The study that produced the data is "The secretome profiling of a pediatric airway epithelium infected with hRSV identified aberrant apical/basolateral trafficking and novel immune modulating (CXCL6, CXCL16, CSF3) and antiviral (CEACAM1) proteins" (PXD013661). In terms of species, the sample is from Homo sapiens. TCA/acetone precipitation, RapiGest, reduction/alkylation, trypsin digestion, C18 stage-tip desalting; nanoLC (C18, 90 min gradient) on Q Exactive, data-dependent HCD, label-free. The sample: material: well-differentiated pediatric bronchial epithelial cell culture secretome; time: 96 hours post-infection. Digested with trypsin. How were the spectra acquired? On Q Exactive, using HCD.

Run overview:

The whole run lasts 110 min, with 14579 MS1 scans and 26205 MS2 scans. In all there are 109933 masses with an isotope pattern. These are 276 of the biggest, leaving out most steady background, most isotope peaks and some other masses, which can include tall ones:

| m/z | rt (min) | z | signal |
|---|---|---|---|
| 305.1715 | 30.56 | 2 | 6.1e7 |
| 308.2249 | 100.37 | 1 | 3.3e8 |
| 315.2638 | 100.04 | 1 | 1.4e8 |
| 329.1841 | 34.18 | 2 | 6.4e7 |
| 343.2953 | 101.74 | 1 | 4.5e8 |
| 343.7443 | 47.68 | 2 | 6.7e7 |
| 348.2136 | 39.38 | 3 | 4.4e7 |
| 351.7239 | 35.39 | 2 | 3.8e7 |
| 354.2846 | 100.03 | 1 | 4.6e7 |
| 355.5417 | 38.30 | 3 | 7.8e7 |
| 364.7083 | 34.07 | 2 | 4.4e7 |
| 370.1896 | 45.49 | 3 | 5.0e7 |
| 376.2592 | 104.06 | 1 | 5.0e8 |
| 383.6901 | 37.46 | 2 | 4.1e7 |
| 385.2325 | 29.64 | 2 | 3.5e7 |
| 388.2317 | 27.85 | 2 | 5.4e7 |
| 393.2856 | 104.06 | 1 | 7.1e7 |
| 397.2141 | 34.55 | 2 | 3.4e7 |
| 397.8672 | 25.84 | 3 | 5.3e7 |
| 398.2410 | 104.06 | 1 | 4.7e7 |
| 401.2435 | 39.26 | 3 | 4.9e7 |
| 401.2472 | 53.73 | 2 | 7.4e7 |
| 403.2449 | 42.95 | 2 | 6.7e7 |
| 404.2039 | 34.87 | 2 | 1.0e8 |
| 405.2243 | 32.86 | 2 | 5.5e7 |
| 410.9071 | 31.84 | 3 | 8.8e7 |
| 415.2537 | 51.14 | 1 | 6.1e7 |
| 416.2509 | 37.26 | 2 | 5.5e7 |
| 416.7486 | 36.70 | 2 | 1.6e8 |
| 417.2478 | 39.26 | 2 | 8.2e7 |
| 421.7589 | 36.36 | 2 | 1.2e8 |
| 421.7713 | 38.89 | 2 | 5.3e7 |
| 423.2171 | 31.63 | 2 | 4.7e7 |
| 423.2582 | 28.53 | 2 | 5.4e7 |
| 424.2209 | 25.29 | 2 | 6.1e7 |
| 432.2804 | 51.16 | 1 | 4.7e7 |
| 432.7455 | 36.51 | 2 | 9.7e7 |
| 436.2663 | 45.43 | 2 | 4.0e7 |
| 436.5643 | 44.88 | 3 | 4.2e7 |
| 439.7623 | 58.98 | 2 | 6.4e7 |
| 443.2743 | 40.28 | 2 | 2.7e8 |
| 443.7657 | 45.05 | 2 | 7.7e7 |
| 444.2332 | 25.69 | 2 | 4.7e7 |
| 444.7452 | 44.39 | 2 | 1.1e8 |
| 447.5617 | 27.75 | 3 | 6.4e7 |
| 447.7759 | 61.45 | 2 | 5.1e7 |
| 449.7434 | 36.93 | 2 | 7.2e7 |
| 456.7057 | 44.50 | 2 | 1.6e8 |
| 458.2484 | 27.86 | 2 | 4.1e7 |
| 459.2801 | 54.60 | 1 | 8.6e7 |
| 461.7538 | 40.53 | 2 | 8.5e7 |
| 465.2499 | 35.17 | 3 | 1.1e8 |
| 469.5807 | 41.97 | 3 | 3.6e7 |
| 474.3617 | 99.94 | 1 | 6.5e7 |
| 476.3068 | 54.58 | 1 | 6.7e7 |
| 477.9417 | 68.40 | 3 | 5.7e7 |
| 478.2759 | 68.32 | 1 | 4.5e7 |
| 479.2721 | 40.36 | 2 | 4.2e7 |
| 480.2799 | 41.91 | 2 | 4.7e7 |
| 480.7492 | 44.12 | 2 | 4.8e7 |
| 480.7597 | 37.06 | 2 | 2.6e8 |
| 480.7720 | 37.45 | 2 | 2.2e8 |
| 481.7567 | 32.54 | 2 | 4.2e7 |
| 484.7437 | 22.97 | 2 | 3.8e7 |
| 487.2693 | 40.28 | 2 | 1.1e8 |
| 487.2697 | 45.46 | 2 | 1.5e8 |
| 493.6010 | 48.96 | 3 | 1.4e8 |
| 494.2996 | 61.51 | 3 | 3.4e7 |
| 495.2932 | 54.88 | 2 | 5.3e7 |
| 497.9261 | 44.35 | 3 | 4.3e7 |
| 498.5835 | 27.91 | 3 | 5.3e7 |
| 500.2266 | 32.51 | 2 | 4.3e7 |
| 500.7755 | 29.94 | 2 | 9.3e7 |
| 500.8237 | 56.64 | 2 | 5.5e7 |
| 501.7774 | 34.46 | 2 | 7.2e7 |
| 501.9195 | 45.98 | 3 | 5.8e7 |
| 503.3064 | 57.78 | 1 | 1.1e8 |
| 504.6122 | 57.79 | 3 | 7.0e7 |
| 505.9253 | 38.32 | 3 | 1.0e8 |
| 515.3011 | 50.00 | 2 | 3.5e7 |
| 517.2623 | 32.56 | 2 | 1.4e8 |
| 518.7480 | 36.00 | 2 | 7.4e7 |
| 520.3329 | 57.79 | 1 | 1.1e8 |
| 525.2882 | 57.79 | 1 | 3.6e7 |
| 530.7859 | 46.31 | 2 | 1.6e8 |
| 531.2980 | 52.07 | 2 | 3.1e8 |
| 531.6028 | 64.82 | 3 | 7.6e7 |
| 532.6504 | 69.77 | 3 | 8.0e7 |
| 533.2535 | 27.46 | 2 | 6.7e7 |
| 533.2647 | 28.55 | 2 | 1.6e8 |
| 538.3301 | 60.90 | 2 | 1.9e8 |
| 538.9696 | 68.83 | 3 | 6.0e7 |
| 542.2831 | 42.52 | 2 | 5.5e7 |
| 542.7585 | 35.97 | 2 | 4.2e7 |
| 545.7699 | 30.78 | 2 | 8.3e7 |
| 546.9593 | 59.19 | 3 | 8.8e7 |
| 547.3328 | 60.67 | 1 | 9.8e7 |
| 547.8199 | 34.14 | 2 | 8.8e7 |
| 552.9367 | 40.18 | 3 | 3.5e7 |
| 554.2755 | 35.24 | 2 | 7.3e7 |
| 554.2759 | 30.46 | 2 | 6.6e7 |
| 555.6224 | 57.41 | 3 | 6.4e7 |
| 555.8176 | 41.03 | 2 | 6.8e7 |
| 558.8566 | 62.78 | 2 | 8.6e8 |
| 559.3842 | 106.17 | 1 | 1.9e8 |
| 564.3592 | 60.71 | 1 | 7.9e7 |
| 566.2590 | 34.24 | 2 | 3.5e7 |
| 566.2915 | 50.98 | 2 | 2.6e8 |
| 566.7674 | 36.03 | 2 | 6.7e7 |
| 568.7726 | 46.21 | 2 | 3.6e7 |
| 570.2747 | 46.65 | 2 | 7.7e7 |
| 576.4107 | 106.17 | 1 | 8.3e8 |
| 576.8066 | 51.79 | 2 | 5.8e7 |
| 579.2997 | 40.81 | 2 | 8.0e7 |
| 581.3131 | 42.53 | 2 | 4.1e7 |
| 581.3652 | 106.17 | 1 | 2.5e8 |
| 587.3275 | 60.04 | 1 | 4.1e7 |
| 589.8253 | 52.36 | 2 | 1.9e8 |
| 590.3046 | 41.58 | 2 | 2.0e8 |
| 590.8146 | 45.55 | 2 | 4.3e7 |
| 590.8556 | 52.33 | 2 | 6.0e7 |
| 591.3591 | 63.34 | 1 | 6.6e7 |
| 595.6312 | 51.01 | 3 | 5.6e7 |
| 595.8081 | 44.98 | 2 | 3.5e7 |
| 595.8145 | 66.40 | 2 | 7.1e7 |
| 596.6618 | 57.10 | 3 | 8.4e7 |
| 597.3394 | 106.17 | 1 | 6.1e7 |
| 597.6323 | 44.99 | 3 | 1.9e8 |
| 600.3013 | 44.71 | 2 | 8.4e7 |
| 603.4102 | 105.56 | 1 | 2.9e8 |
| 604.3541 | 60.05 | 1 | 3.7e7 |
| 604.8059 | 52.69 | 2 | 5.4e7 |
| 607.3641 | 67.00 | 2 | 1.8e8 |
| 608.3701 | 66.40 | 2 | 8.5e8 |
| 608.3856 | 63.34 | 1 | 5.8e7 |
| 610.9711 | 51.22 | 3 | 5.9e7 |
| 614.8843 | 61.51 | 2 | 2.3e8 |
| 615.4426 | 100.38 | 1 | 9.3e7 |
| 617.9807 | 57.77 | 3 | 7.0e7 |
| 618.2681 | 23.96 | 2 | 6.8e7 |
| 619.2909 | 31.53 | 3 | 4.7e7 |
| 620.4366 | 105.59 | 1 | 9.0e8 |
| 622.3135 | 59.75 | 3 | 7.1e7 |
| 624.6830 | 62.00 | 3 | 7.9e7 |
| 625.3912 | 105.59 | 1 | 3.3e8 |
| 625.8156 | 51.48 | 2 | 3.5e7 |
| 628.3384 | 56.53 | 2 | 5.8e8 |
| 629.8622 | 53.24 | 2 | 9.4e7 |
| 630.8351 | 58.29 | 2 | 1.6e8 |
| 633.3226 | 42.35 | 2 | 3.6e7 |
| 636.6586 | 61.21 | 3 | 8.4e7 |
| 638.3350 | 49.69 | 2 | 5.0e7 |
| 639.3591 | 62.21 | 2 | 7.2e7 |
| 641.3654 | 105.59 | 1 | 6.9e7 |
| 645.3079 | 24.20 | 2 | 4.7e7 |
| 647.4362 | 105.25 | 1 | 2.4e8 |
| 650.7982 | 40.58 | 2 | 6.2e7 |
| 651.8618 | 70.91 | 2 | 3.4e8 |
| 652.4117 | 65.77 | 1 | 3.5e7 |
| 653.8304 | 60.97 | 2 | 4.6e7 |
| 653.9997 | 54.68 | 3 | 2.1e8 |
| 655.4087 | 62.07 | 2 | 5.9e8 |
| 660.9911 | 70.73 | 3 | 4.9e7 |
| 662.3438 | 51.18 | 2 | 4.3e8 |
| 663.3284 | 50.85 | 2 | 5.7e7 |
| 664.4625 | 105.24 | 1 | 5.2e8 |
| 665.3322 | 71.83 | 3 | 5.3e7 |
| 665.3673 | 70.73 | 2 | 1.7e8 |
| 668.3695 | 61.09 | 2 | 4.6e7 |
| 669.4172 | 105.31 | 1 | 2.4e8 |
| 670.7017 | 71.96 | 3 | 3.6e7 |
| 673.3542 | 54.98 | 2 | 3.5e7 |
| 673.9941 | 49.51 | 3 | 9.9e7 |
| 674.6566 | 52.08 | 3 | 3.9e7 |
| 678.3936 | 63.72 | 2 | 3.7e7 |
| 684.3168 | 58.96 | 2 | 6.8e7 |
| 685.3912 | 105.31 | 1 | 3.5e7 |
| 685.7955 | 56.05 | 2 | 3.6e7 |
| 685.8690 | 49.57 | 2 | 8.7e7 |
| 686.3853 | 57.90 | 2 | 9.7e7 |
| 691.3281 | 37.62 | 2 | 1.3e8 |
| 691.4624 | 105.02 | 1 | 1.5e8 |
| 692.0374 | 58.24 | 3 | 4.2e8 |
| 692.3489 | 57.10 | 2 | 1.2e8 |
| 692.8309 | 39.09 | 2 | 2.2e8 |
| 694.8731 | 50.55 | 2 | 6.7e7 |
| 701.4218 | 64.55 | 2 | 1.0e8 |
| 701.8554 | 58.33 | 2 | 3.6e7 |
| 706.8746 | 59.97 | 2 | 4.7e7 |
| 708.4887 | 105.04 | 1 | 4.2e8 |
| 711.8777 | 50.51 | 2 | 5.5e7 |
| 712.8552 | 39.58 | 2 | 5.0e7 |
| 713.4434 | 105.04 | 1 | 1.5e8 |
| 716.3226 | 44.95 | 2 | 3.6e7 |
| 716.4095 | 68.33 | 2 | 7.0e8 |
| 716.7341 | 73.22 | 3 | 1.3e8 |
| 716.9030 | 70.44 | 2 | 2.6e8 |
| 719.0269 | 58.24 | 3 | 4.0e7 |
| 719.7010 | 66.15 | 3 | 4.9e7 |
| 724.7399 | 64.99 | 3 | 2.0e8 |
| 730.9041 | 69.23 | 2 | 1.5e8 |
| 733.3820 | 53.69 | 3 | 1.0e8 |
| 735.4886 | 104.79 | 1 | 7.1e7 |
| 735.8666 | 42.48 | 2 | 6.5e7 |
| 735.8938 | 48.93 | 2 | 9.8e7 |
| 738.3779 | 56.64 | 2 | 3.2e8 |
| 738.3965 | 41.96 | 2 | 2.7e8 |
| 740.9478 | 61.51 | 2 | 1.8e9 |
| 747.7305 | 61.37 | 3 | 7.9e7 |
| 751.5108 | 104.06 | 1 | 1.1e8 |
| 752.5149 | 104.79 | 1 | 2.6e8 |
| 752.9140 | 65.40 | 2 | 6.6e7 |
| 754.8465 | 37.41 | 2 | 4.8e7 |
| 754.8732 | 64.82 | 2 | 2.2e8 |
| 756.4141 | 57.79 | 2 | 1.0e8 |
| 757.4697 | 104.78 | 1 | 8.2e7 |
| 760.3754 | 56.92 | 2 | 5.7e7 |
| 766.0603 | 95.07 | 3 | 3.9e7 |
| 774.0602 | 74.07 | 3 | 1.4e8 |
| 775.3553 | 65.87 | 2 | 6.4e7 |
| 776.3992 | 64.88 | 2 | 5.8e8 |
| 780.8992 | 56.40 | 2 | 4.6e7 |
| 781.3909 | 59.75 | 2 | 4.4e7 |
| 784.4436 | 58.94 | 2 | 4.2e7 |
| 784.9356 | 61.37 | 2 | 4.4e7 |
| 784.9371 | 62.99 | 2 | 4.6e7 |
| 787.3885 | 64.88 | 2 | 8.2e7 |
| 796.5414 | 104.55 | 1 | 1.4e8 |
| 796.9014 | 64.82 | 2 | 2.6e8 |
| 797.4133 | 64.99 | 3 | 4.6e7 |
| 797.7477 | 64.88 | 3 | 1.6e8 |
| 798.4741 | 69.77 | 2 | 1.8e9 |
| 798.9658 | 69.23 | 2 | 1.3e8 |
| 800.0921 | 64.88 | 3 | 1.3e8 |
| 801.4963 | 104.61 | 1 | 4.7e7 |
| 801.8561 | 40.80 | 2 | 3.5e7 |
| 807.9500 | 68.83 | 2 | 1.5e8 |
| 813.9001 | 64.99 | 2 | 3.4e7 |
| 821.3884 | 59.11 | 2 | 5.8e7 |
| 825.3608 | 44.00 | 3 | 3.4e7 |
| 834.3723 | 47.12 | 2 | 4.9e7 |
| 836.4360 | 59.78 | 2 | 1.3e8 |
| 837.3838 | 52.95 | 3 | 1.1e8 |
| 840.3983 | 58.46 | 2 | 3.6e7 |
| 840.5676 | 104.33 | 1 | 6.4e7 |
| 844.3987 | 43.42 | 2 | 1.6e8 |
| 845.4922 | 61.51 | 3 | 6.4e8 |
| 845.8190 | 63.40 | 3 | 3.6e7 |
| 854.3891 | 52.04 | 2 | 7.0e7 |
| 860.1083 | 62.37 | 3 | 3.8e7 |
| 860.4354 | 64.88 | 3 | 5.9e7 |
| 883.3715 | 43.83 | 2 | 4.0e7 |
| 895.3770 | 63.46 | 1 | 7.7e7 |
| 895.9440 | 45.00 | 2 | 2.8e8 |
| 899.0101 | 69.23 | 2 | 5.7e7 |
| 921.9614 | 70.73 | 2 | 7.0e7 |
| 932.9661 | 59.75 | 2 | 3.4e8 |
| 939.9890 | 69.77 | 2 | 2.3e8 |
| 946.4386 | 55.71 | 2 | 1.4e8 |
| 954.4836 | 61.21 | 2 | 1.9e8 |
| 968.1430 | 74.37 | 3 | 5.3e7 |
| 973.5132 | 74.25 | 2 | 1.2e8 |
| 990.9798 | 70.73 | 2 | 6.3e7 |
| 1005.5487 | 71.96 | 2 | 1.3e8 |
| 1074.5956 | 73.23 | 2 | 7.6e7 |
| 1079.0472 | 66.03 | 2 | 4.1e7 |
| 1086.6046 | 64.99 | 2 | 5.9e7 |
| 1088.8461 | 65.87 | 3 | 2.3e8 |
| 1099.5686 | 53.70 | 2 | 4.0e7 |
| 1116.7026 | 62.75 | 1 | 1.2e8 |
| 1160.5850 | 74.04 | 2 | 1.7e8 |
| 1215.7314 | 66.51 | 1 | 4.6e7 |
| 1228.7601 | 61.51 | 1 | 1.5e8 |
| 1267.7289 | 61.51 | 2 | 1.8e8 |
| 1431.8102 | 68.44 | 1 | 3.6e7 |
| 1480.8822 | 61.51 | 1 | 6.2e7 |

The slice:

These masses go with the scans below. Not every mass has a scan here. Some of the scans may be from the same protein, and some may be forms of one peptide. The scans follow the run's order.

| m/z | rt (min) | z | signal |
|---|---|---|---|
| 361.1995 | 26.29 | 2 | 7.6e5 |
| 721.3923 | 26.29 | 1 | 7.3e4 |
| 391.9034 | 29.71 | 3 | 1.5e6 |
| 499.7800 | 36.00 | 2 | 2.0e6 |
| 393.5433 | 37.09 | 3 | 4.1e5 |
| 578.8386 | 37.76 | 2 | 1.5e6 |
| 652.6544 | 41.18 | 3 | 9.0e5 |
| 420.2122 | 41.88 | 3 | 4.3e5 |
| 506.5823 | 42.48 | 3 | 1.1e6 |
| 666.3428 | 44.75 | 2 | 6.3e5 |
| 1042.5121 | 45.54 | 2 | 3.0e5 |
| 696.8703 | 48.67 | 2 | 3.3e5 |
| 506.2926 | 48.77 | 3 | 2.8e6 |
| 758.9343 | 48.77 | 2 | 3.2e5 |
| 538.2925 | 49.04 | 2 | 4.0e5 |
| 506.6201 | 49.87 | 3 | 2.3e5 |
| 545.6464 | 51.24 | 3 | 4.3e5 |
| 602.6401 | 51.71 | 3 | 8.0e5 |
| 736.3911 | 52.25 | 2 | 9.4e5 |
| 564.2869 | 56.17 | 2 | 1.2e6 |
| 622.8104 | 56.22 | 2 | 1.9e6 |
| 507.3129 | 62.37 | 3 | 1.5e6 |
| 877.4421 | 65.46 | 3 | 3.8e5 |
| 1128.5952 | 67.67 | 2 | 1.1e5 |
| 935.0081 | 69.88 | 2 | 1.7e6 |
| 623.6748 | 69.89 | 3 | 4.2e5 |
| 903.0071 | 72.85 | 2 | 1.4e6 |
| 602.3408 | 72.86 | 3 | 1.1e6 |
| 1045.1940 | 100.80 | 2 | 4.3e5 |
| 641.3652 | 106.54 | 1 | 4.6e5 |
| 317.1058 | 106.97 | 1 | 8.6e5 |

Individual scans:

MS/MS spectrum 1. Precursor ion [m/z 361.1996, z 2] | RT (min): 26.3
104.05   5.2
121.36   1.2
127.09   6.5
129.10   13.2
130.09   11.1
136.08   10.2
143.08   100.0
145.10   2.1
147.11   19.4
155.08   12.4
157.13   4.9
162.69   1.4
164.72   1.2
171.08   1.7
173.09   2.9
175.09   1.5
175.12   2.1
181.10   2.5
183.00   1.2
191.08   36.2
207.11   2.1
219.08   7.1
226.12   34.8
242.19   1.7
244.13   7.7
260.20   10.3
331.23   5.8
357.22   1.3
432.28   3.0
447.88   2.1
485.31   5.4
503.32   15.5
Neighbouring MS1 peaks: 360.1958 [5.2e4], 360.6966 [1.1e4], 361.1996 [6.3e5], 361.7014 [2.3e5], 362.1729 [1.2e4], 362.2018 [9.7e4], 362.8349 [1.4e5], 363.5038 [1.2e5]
Matched peaks: 104.05 -> Imm-M; 129.10 -> y1-H2O; 130.09 -> y1-NH3; 147.11 -> y1; 191.08 -> a2; 219.08 -> b2; 226.12 -> int. ATA-H2O; 242.19 -> y2-H2O; 244.13 -> int. ATA; 260.20 -> y2; 331.23 -> y3; 432.28 -> y4; 485.31 -> y5-H2O; 503.32 -> y5
Leading candidate: SMATAIK
Estimated confidence: very high
Source protein: Prominin-1 (PROM1, O43490)

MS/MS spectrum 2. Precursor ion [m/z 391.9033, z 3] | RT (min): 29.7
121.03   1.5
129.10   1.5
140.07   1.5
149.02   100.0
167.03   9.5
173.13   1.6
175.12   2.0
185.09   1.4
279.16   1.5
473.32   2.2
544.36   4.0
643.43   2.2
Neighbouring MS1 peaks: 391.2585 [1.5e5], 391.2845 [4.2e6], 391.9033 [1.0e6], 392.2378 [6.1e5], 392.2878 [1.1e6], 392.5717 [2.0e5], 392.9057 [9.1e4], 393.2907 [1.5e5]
Matched peaks: 175.12 -> y1; 473.32 -> y4; 544.36 -> y5; 643.43 -> y6
Leading candidate: QTTTVVAGIKR
Estimated confidence: high
Source protein: Prominin-1 (PROM1, O43490)

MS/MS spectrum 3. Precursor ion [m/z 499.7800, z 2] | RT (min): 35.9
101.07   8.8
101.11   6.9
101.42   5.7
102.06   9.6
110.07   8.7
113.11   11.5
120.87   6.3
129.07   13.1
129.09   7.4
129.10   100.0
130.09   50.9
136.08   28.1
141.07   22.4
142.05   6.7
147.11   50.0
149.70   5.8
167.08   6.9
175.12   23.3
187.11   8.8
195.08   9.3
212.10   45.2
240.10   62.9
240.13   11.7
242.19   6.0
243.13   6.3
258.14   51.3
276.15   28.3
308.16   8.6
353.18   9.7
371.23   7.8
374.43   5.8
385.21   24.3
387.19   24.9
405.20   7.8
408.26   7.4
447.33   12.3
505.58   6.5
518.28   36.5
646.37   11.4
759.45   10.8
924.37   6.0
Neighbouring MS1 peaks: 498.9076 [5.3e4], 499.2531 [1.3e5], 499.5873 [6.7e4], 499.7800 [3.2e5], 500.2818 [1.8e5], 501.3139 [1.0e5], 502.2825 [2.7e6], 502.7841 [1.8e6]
Matched peaks: 101.07 -> Imm-Q; 101.11 -> Imm-K; 102.06 -> Imm-E; 129.10 -> y1-H2O; 130.09 -> y1-NH3; 147.11 -> y1; 212.10 -> a2; 240.10 -> b2; 242.19 -> int. IK; 243.13 -> int. EL; 258.14 -> y2-H2O; 276.15 -> y2; 353.18 -> b3; 371.23 -> y3-H2O; 518.28 -> y4; 646.37 -> y5; 759.45 -> y6
Leading candidate: (-17.03)-QQIKELEK
Estimated confidence: high
Source protein: WW domain-containing adapter protein with coiled-coil (WAC, Q9BTA9)

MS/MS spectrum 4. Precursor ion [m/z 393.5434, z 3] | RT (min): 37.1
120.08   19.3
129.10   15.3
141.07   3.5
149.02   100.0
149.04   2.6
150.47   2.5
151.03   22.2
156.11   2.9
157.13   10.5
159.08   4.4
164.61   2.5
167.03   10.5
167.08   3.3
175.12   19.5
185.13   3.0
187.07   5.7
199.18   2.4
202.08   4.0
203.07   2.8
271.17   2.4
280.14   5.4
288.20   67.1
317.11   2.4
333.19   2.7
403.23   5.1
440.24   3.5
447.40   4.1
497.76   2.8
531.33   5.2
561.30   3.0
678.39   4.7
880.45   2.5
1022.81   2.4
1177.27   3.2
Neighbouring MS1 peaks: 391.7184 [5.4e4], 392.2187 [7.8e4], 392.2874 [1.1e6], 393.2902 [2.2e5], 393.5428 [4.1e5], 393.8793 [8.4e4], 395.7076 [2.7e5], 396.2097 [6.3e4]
Matched peaks: 120.08 -> Imm-F; 157.13 -> a2; 159.08 -> int. AD-CO; 175.12 -> y1; 185.13 -> b2; 187.07 -> int. AD; 202.08 -> int. SN; 203.07 -> int. DS; 271.17 -> y2-NH3; 288.20 -> y2; 317.11 -> int. DSN; 403.23 -> y3; 440.24 -> y7²⁺; 497.76 -> y8²⁺; 531.33 -> y4; 678.39 -> y5
Leading candidate: LADSNFKDLR
Estimated confidence: very high
Source protein: Prominin-1 (PROM1, O43490)

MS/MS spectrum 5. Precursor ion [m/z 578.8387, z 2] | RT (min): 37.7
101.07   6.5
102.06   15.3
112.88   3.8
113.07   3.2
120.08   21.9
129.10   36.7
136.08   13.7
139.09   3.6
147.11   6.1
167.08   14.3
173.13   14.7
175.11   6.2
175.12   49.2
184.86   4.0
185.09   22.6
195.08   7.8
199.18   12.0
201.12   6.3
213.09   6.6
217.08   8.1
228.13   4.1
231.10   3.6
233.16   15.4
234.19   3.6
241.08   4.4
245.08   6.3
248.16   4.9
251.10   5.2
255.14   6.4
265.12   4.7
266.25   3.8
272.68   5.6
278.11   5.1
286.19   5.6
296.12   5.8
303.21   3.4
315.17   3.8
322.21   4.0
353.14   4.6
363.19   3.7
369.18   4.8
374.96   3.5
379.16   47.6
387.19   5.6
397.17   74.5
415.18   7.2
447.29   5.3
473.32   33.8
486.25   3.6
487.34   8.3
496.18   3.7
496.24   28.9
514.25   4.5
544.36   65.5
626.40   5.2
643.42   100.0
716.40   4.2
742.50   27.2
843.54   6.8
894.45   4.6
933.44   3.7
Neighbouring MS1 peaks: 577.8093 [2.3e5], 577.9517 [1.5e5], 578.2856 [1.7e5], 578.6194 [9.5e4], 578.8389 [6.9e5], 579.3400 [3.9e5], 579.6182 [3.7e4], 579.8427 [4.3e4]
Against scan 2, this peptide measures about 17.03 Da lighter. Recurring here: that scan's y1, y4, y5 and y6.
Matched peaks: 101.07 -> Imm-Q; 173.13 -> int. TV-CO; 175.12 -> y1; 185.09 -> a2; 195.08 -> b2-H2O; 201.12 -> int. TV; 213.09 -> b2; 228.13 -> int. VAG; 272.68 -> y5²⁺; 286.19 -> y2-NH3; 296.12 -> b3-H2O; 303.21 -> y2; 322.21 -> y6²⁺; 387.19 -> a4; 397.17 -> b4-H2O; 415.18 -> b4; 473.32 -> y4; 486.25 -> a5; 496.24 -> b5-H2O; 514.25 -> b5; 544.36 -> y5; 626.40 -> y6-NH3; 643.42 -> y6; 742.50 -> y7; 843.54 -> y8
Leading candidate: (-17.03)-QTTTVVAGIKR
Estimated confidence: very high
Source protein: Prominin-1 (PROM1, O43490)

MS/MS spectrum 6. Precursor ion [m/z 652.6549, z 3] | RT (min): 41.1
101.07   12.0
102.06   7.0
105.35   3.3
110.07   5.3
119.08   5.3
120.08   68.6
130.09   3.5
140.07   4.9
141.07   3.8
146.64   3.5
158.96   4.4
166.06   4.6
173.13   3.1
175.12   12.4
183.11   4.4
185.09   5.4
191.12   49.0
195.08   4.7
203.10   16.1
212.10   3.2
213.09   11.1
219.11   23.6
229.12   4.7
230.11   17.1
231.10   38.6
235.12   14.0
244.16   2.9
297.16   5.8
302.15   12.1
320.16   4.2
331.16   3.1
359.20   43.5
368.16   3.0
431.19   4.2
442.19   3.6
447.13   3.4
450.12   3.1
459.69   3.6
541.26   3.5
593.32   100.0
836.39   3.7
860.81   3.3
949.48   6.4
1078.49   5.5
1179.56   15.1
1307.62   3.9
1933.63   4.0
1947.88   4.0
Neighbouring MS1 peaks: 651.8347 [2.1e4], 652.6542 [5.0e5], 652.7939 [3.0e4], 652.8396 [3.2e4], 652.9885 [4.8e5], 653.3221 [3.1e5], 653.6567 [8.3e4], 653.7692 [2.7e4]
Matched peaks: 101.07 -> Imm-Q; 102.06 -> Imm-E; 110.07 -> Imm-H; 120.08 -> Imm-F; 175.12 -> y1; 185.09 -> int. PS; 191.12 -> a2; 203.10 -> int. TE-CO; 212.10 -> int. TQ-H2O; 213.09 -> int. DP; 219.11 -> b2; 229.12 -> int. EV; 230.11 -> int. TQ; 231.10 -> int. TE; 235.12 -> int. PH; 297.16 -> y5²⁺; 302.15 -> b3-H2O; 320.16 -> b3; 331.16 -> int. TQT; 359.20 -> y3; 431.19 -> b4-H2O; 593.32 -> y5; 836.39 -> y7; 949.48 -> y8; 1179.56 -> y10; 1307.62 -> y11
Leading candidate: AFTEVTQTELQDPHPSR
Estimated confidence: very high
Source protein: Voltage-gated chloride channel TMC4 (TMC4, Q7Z404)

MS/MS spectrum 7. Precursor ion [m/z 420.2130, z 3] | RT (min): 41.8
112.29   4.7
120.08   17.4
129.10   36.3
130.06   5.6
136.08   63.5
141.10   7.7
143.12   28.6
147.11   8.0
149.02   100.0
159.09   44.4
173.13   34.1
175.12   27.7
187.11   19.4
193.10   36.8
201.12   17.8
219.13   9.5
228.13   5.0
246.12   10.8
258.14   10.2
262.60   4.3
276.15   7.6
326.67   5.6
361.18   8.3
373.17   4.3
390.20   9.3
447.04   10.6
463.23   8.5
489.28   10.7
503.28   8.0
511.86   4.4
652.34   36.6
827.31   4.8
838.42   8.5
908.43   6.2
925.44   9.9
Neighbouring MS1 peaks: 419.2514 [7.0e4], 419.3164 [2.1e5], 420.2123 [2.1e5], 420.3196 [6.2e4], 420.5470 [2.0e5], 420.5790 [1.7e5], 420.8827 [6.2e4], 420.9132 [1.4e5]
Matched peaks: 136.08 -> Imm-Y; 143.12 -> a2; 159.09 -> Imm-W; 175.12 -> y1; 326.67 -> y5²⁺; 361.18 -> y3; 463.23 -> y7²⁺; 489.28 -> y4; 652.34 -> y5; 838.42 -> y6; 908.43 -> y7-NH3; 925.44 -> y7
Leading candidate: IGYSWYKGER
Estimated confidence: very high
Source protein: Cell adhesion molecule CEACAM6 (CEACAM6, P40199)

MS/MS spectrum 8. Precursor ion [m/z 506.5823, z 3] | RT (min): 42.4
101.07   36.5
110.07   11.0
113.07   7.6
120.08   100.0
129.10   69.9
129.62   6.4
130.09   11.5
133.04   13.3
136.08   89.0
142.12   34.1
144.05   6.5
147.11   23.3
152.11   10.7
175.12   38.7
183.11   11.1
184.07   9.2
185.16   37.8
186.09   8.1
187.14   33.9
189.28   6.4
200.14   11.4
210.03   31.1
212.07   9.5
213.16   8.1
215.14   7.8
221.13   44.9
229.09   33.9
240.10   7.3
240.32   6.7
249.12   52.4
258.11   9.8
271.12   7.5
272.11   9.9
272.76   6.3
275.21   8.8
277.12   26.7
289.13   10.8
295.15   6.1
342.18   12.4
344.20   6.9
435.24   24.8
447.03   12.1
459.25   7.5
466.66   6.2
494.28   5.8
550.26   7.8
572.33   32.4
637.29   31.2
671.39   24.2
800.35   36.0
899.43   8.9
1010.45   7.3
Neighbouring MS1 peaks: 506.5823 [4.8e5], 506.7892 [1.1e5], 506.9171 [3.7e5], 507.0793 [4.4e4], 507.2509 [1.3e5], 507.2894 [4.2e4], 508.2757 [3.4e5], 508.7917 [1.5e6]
Matched peaks: 101.07 -> Imm-Q; 120.08 -> Imm-F; 129.10 -> y1-H2O; 130.09 -> y1-NH3; 133.04 -> Imm-C(cam); 136.08 -> Imm-Y; 147.11 -> y1; 187.14 -> a2; 215.14 -> b2; 275.21 -> y2; 344.20 -> b3-H2O; 435.24 -> y3; 550.26 -> y4; 637.29 -> y5; 800.35 -> y6; 899.43 -> y7; 1010.45 -> y8-NH3
Leading candidate: LTFEQVYSDC(+57.02)KK
Estimated confidence: very high
Source protein: Prominin-1 (PROM1, O43490)

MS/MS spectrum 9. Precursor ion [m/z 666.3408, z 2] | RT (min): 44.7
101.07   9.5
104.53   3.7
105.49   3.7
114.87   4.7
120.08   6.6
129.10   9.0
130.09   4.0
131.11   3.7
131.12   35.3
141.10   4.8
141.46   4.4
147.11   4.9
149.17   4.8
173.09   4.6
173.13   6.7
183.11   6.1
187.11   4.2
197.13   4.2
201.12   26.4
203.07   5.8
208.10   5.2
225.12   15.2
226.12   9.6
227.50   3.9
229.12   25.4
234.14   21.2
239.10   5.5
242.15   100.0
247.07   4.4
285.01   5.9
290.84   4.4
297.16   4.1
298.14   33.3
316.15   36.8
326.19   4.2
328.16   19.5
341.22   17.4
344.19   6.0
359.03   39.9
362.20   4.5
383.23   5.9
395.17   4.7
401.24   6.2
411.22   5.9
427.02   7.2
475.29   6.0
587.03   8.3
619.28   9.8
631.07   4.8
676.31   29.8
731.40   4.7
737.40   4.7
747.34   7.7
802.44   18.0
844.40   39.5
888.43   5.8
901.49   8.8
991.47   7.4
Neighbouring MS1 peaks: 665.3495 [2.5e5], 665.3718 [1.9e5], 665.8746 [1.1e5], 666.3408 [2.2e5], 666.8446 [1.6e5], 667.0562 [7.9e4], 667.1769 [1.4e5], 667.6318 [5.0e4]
Matched peaks: 101.07 -> Imm-Q; 120.08 -> Imm-F; 129.10 -> y1-H2O; 130.09 -> y1-NH3; 147.11 -> y1; 225.12 -> b2-NH3; 226.12 -> int. PAG; 234.14 -> y2; 242.15 -> b2; 341.22 -> b3; 619.28 -> y5; 676.31 -> y6; 747.34 -> y7; 844.40 -> y8; 991.47 -> y9
Leading candidate: LQVFPAGPQC(+57.02)SK
Estimated confidence: very high
Source protein: C-X-C motif chemokine 6 (CXCL6, P80162)

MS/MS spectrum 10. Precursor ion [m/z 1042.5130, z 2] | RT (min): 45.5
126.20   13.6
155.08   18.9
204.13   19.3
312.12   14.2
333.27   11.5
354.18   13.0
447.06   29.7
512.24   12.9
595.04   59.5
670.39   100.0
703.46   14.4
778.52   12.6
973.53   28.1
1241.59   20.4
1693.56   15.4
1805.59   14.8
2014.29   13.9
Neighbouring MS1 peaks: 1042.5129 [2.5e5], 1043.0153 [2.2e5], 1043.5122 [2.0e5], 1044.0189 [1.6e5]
Matched peaks: 155.08 -> int. PG; 204.13 -> y2; 312.12 -> b3-H2O; 354.18 -> int. PGQA; 512.24 -> b5-H2O; 670.39 -> y7; 1241.59 -> y13
Leading candidate: EAEVTLEAGGAEQEPGQALGK
Estimated confidence: low
Source protein: Cadherin-3 (CDH3, P22223), if the peptide is right

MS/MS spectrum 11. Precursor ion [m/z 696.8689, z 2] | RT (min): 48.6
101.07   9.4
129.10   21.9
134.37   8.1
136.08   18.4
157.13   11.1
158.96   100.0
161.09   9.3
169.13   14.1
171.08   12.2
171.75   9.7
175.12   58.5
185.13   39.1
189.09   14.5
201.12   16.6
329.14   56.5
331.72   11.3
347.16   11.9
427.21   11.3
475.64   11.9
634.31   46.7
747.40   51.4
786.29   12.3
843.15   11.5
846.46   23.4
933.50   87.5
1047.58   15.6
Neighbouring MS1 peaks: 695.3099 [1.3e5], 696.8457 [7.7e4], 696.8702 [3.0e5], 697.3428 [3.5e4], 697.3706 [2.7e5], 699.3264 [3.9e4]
Matched peaks: 161.09 -> a2; 171.08 -> b2-H2O; 175.12 -> y1; 189.09 -> b2; 201.12 -> int. IS; 329.14 -> b4-H2O; 347.16 -> b4; 634.31 -> y6; 747.40 -> y7; 846.46 -> b9; 933.50 -> b10
Leading candidate: STGTISVISSGLDR
Estimated confidence: very high
Source protein: Cadherin-3 (CDH3, P22223)

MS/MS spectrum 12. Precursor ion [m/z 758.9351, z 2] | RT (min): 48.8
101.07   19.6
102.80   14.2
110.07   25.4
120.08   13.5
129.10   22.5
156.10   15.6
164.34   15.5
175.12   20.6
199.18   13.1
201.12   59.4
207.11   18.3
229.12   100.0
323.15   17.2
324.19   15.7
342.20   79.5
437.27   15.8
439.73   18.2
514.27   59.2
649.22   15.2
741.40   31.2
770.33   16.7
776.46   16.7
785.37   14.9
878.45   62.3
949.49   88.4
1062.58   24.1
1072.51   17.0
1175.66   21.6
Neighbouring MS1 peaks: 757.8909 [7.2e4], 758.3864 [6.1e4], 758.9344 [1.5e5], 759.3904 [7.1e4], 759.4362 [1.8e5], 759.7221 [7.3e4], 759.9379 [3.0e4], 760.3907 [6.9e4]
Matched peaks: 101.07 -> Imm-Q; 110.07 -> Imm-H; 175.12 -> y1; 201.12 -> a2; 229.12 -> b2; 323.15 -> int. AHN; 324.19 -> b3-H2O; 342.20 -> b3; 437.27 -> b4-H2O; 439.73 -> y7²⁺; 514.27 -> y4; 741.40 -> y6; 776.46 -> b7; 878.45 -> y7; 949.49 -> y8; 1062.58 -> y9; 1175.66 -> y10
Leading candidate: EVLLLAHNLPQNR
Estimated confidence: very high
Source protein: Cell adhesion molecule CEACAM6 (CEACAM6, P40199)

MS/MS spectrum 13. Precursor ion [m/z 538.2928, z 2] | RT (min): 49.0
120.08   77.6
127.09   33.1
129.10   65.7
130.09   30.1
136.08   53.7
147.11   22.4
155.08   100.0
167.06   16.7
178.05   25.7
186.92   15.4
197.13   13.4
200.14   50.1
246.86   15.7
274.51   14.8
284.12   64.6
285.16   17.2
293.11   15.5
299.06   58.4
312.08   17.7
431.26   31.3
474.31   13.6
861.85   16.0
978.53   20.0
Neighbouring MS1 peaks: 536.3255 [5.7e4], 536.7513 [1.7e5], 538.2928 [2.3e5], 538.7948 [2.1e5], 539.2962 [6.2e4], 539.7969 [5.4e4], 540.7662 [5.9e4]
Matched peaks: -
Leading candidate: not identified

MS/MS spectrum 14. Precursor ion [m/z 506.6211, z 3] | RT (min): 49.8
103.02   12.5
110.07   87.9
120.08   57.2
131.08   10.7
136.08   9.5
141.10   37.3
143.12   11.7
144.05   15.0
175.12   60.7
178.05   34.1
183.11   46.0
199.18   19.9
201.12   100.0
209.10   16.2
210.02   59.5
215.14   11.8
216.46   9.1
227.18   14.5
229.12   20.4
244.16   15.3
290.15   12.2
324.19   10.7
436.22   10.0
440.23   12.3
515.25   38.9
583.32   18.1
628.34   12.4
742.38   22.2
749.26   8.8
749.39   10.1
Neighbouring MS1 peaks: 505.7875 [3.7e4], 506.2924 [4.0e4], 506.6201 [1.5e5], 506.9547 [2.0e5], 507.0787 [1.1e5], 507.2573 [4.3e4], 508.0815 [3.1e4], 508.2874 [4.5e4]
Against scan 12, this peptide measures about 0.99 Da heavier. Shared peaks include that scan's b2 and y1. Moved by the same mass, divided by the ion's charge: scan 12's y4 to 515.25, y6 to 742.38, y7²⁺ to 440.23.
Matched peaks: 110.07 -> Imm-H; 175.12 -> y1; 199.18 -> int. LL-CO; 201.12 -> a2; 209.10 -> int. AH; 227.18 -> int. LL; 229.12 -> b2; 290.15 -> y2; 324.19 -> b3-H2O; 440.23 -> y7²⁺; 515.25 -> y4; 628.34 -> y5; 742.38 -> y6
Leading candidate: EVLLLAHNLPQN(+0.98)R
Estimated confidence: high
Source protein: Cell adhesion molecule CEACAM6 (CEACAM6, P40199)

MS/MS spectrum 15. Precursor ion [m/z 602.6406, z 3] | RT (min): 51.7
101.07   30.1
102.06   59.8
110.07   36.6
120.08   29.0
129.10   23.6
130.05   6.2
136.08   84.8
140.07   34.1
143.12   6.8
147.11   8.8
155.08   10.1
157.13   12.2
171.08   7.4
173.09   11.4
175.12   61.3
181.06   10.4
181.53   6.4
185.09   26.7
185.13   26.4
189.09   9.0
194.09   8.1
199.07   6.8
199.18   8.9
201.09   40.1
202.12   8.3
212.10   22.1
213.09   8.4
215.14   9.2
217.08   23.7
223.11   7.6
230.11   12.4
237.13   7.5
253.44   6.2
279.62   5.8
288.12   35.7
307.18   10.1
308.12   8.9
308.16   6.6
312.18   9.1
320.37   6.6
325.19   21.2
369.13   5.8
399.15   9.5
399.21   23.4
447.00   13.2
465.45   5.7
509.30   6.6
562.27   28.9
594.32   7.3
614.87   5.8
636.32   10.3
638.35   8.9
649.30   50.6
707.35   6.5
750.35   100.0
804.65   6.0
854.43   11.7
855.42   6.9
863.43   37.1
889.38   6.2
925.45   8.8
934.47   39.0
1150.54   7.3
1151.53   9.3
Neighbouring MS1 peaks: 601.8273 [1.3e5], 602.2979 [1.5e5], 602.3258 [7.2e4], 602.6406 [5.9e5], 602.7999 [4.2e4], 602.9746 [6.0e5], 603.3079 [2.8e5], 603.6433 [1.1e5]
Matched peaks: 101.07 -> a1; 102.06 -> Imm-E; 110.07 -> Imm-H; 136.08 -> Imm-Y; 157.13 -> int. LA-CO; 171.08 -> int. TS-H2O; 173.09 -> int. AE-CO; 175.12 -> y1; 185.13 -> int. LA; 189.09 -> int. TS; 199.07 -> int. ES-H2O; 201.09 -> int. AE; 202.12 -> a2; 212.10 -> b2-H2O; 213.09 -> b2-NH3; 215.14 -> int. TL; 217.08 -> int. ES; 230.11 -> b2; 288.12 -> int. AES; 312.18 -> y2; 325.19 -> b3-H2O; 399.21 -> y3; 509.30 -> b5-H2O; 562.27 -> y4; 638.35 -> b6-H2O; 649.30 -> y5; 750.35 -> y6; 854.43 -> b8-H2O; 855.42 -> b8-NH3; 863.43 -> y7; 925.45 -> b9-H2O; 934.47 -> y8; 1150.54 -> y10; 1151.53 -> y10+i
Leading candidate: QTLLAESEALTSYSHR
Estimated confidence: very high
Source protein: Voltage-gated chloride channel TMC4 (TMC4, Q7Z404)

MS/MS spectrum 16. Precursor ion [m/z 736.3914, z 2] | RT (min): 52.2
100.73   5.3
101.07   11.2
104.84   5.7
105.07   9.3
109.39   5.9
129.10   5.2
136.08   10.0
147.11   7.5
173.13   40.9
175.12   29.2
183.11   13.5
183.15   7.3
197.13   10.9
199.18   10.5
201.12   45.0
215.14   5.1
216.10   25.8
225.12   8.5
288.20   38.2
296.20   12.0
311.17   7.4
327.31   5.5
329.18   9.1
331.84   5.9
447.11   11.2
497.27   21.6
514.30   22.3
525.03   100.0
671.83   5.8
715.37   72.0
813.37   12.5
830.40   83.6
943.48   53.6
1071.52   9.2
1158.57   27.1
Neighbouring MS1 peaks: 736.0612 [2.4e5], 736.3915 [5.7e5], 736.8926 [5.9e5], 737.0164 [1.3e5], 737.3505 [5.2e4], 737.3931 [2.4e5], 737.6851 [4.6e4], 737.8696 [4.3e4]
Matched peaks: 101.07 -> Imm-Q; 173.13 -> a2; 175.12 -> y1; 183.11 -> b2-H2O; 201.12 -> b2; 216.10 -> int. SQ; 288.20 -> y2; 296.20 -> b3-H2O; 311.17 -> int. LSQ-H2O; 329.18 -> int. LSQ; 497.27 -> y4-NH3; 514.30 -> y4; 715.37 -> y6; 813.37 -> y7-NH3; 830.40 -> y7; 943.48 -> y8; 1071.52 -> y9; 1158.57 -> y10
Leading candidate: LSLSQLN(+0.98)SNPELR
Estimated confidence: high
Source protein: Prominin-1 (PROM1, O43490)

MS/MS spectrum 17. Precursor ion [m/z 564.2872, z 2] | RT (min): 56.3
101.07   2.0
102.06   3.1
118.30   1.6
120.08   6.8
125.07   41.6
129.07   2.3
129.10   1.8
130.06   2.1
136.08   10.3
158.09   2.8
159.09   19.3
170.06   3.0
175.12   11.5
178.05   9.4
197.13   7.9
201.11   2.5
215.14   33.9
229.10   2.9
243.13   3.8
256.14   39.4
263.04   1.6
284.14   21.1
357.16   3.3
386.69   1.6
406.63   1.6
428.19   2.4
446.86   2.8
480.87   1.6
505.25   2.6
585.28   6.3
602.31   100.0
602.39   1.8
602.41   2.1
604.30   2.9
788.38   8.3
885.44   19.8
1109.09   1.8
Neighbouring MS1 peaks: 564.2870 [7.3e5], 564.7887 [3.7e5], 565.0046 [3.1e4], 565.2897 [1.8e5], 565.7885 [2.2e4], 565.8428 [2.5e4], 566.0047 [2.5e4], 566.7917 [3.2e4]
Matched peaks: 101.07 -> Imm-Q; 102.06 -> a1; 158.09 -> y1-NH3; 159.09 -> Imm-W; 175.12 -> y1; 201.11 -> int. PM-CO; 215.14 -> a2; 229.10 -> int. PM; 243.13 -> b2; 256.14 -> int. PW-CO; 284.14 -> int. PW; 357.16 -> int. PMQ; 428.19 -> int. PMQA; 505.25 -> y4; 585.28 -> y5-NH3; 602.31 -> y5; 788.38 -> y6; 885.44 -> y7
Leading candidate: ELPWPMQAR
Estimated confidence: very high
Source protein: Voltage-gated chloride channel TMC4 (TMC4, Q7Z404)

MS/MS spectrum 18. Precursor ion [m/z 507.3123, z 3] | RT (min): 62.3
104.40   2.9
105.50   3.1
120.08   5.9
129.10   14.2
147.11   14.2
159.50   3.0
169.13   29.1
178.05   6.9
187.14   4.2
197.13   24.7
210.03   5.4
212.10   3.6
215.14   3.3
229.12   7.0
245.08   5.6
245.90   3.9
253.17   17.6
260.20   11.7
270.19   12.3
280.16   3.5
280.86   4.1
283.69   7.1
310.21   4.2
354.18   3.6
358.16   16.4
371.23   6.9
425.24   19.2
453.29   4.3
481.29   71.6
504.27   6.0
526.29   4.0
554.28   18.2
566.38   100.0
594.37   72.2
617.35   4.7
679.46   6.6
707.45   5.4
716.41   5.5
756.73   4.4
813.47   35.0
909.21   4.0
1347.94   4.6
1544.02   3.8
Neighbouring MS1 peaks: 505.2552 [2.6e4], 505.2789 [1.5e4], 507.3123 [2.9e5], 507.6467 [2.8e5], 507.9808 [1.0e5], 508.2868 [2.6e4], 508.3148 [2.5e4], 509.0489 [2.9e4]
Matched peaks: 129.10 -> y1-H2O; 147.11 -> y1; 169.13 -> int. PV-CO; 197.13 -> int. PV; 212.10 -> int. PN; 229.12 -> int. LD; 245.08 -> int. DE; 253.17 -> b2-NH3; 260.20 -> y2; 270.19 -> b2; 310.21 -> int. IPV; 358.16 -> int. LDE; 371.23 -> y3-H2O; 425.24 -> int. PVLD; 453.29 -> a4; 481.29 -> b4; 504.27 -> y4; 554.28 -> int. PVLDE; 566.38 -> a5; 594.37 -> b5; 617.35 -> y5; 679.46 -> a6; 707.45 -> b6; 716.41 -> y6; 813.47 -> y7
Leading candidate: LRPNIIPVLDEIK
Estimated confidence: very high
Source protein: Prominin-1 (PROM1, O43490)

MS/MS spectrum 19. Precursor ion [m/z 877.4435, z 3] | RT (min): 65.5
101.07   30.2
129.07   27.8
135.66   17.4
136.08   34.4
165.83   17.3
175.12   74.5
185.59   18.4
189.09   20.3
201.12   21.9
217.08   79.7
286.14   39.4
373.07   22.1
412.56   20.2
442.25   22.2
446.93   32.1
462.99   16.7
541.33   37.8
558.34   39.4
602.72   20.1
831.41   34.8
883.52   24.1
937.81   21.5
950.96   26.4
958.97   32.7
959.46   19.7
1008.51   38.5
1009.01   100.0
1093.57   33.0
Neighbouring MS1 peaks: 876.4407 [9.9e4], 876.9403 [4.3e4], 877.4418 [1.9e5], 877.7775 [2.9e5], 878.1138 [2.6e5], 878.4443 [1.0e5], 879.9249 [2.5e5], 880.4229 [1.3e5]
Matched peaks: 101.07 -> Imm-Q; 136.08 -> Imm-Y; 175.12 -> y1; 189.09 -> a2; 201.12 -> int. SL; 217.08 -> b2; 286.14 -> int. LDG; 442.25 -> y7²⁺; 541.33 -> y4-NH3; 558.34 -> y4; 883.52 -> y7; 958.97 -> y16²⁺; 1008.51 -> y17²⁺; 1093.57 -> y19²⁺
Leading candidate: TDLDGLVQQGYQSLNDIPDRVQR
Estimated confidence: high
Source protein: Prominin-1 (PROM1, O43490)

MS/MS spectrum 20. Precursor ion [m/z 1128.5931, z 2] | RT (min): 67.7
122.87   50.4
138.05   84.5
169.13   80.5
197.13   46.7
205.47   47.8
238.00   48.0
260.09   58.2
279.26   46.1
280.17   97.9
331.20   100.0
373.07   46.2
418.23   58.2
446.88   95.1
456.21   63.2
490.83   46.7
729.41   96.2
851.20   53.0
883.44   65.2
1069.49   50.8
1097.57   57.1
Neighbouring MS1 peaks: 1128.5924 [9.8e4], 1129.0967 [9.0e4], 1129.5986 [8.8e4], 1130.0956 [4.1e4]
Matched peaks: 260.09 -> b2; 331.20 -> y3; 418.23 -> y4; 456.21 -> b4; 729.41 -> y7; 883.44 -> b8; 1097.57 -> y11
Leading candidate: (+57.02)-SDPVTLNVLYGPDVPTISPSK
Estimated confidence: low
Source protein: Cell adhesion molecule CEACAM6 (CEACAM6, P40199), if the peptide is right

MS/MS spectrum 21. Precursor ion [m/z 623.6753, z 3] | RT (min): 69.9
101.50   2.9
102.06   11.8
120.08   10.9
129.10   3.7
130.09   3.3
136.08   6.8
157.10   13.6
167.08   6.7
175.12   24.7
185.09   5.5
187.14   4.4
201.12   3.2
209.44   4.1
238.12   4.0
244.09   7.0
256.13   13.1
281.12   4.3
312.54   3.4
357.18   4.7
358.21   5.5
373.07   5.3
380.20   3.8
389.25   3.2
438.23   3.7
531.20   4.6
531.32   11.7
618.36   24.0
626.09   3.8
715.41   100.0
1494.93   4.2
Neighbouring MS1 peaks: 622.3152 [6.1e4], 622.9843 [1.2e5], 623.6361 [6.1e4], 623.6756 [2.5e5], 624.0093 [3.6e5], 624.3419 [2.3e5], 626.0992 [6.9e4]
Matched peaks: 102.06 -> Imm-E; 157.10 -> int. PS-CO; 167.08 -> int. PS-H2O; 175.12 -> y1; 185.09 -> int. PS; 201.12 -> int. SL; 238.12 -> int. PSA-H2O; 244.09 -> int. NE; 256.13 -> int. PSA; 281.12 -> b4-H2O; 357.18 -> int. LNE; 358.21 -> y7²⁺; 389.25 -> y3; 531.32 -> y5; 618.36 -> y6; 715.41 -> y7
Leading candidate: GGPSLSSVLNELPSAATLR
Estimated confidence: high
Source protein: a variant or close relative of Voltage-gated chloride channel TMC4 (TMC4, Q7Z404)

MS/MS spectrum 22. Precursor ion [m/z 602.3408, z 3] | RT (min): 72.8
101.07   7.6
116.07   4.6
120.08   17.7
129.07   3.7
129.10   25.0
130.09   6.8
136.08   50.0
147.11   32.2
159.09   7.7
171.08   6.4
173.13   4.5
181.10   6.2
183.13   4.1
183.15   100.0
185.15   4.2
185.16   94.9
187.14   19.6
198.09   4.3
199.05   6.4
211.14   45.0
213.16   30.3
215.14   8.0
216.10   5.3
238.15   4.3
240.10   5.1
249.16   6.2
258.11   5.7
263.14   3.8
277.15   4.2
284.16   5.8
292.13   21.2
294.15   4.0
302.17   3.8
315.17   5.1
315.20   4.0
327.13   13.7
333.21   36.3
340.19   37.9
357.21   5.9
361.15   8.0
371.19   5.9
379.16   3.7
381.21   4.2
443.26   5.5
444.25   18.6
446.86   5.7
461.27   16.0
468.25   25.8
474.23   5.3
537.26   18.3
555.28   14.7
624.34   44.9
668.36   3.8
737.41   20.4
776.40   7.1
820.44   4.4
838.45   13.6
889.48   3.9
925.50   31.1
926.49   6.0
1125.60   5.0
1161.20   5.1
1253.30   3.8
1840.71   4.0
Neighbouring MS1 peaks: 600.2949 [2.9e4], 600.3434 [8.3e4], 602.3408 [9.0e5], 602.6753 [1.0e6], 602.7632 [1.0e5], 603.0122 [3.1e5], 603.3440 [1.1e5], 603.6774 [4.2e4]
Matched peaks: 101.07 -> Imm-Q; 129.10 -> y1-H2O; 130.09 -> y1-NH3; 136.08 -> Imm-Y; 147.11 -> y1; 183.15 -> int. LP-CO; 185.16 -> a2; 187.14 -> int. TL-CO; 198.09 -> int. QS-H2O; 211.14 -> int. LP; 213.16 -> b2; 215.14 -> int. TL; 216.10 -> int. QS; 240.10 -> int. EQ-H2O; 249.16 -> int. LY-CO; 258.11 -> int. EQ; 277.15 -> int. LY; 284.16 -> int. LST-H2O; 292.13 -> int. YQ; 302.17 -> int. LST; 315.17 -> int. QSV; 315.20 -> y3-H2O; 333.21 -> y3; 340.19 -> int. PIE; 361.15 -> int. YQS-H2O; 371.19 -> int. IEQ; 379.16 -> int. YQS; 443.26 -> y4-H2O; 444.25 -> y4-NH3; 461.27 -> y4; 468.25 -> int. PIEQ; 555.28 -> int. PIEQS; 624.34 -> y5; 668.36 -> int. PIEQSL; 737.41 -> y6; 838.45 -> y7; 925.50 -> y8; 1125.60 -> y10
Leading candidate: VLPIEQSLSTLYQSVK
Estimated confidence: very high
Source protein: Prominin-1 (PROM1, O43490)

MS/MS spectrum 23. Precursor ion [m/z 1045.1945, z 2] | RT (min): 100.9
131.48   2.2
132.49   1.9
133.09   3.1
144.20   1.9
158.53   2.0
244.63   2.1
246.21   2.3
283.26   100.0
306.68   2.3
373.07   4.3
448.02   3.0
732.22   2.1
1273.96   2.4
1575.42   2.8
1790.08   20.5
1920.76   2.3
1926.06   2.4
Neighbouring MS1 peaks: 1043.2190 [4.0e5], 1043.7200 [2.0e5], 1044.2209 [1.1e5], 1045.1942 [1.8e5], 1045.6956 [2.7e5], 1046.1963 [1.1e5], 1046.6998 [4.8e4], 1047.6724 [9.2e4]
Matched peaks: -
Leading candidate: none found

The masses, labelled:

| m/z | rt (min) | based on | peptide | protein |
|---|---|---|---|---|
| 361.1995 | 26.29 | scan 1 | SMATAIK | PROM1 |
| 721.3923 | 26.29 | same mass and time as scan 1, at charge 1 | SMATAIK | PROM1 |
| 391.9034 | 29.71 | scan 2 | QTTTVVAGIKR | PROM1 |
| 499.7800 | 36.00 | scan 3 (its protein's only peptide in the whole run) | (-17.03)-QQIKELEK | WAC (rests on one peptide) |
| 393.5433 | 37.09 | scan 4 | LADSNFKDLR | PROM1 |
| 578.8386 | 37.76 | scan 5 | (-17.03)-QTTTVVAGIKR | PROM1 |
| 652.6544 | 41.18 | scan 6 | AFTEVTQTELQDPHPSR | TMC4 |
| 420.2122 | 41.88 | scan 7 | IGYSWYKGER | CEACAM6 |
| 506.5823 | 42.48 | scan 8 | LTFEQVYSDC(+57.02)KK | PROM1 |
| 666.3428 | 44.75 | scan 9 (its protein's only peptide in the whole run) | LQVFPAGPQC(+57.02)SK | CXCL6 (rests on one peptide) |
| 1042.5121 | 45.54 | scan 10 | EAEVTLEAGGAEQEPGQALGK (uncertain) | CDH3, if the peptide is right |
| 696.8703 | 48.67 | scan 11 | STGTISVISSGLDR | CDH3 |
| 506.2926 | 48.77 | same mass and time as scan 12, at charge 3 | EVLLLAHNLPQNR | CEACAM6 |
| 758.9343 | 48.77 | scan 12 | EVLLLAHNLPQNR | CEACAM6 |
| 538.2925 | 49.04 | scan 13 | unassigned | - |
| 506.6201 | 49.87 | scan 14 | EVLLLAHNLPQN(+0.98)R | CEACAM6 |
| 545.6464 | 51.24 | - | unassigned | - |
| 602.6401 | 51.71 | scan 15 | QTLLAESEALTSYSHR | TMC4 |
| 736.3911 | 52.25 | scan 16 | LSLSQLN(+0.98)SNPELR | PROM1 |
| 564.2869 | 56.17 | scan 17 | ELPWPMQAR | TMC4 |
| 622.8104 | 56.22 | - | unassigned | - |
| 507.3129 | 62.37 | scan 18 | LRPNIIPVLDEIK | PROM1 |
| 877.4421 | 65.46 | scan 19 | TDLDGLVQQGYQSLNDIPDRVQR | PROM1 |
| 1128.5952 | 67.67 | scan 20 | (+57.02)-SDPVTLNVLYGPDVPTISPSK (only a guess) | CEACAM6, if the peptide is right |
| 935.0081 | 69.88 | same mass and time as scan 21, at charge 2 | GGPSLSSVLNELPSAATLR | a variant or close relative of TMC4 |
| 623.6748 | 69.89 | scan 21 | GGPSLSSVLNELPSAATLR | a variant or close relative of TMC4 |
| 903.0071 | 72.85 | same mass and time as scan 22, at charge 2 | VLPIEQSLSTLYQSVK | PROM1 |
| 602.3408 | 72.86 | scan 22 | VLPIEQSLSTLYQSVK | PROM1 |
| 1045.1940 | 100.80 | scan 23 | unassigned | - |
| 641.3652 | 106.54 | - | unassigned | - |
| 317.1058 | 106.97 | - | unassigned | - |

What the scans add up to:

- Scans 1, 2, 4, 5, 8, 16, 18, 19 and 22: 8 peptides of Prominin-1 (PROM1, O43490). These scans cover residues 193-202, 245-264, 321-333, 351-384, 554-565 and 685-700 of its 865 residues.
- Scans 6, 15, 17 and 21: 4 peptides of Voltage-gated chloride channel TMC4 (TMC4, Q7Z404) or of its close relatives.
- Scans 7, 12 and 14: 2 peptides of Cell adhesion molecule CEACAM6 (CEACAM6, P40199). These scans cover residues 50-72 of its 344 residues. Scan 20 may belong here too.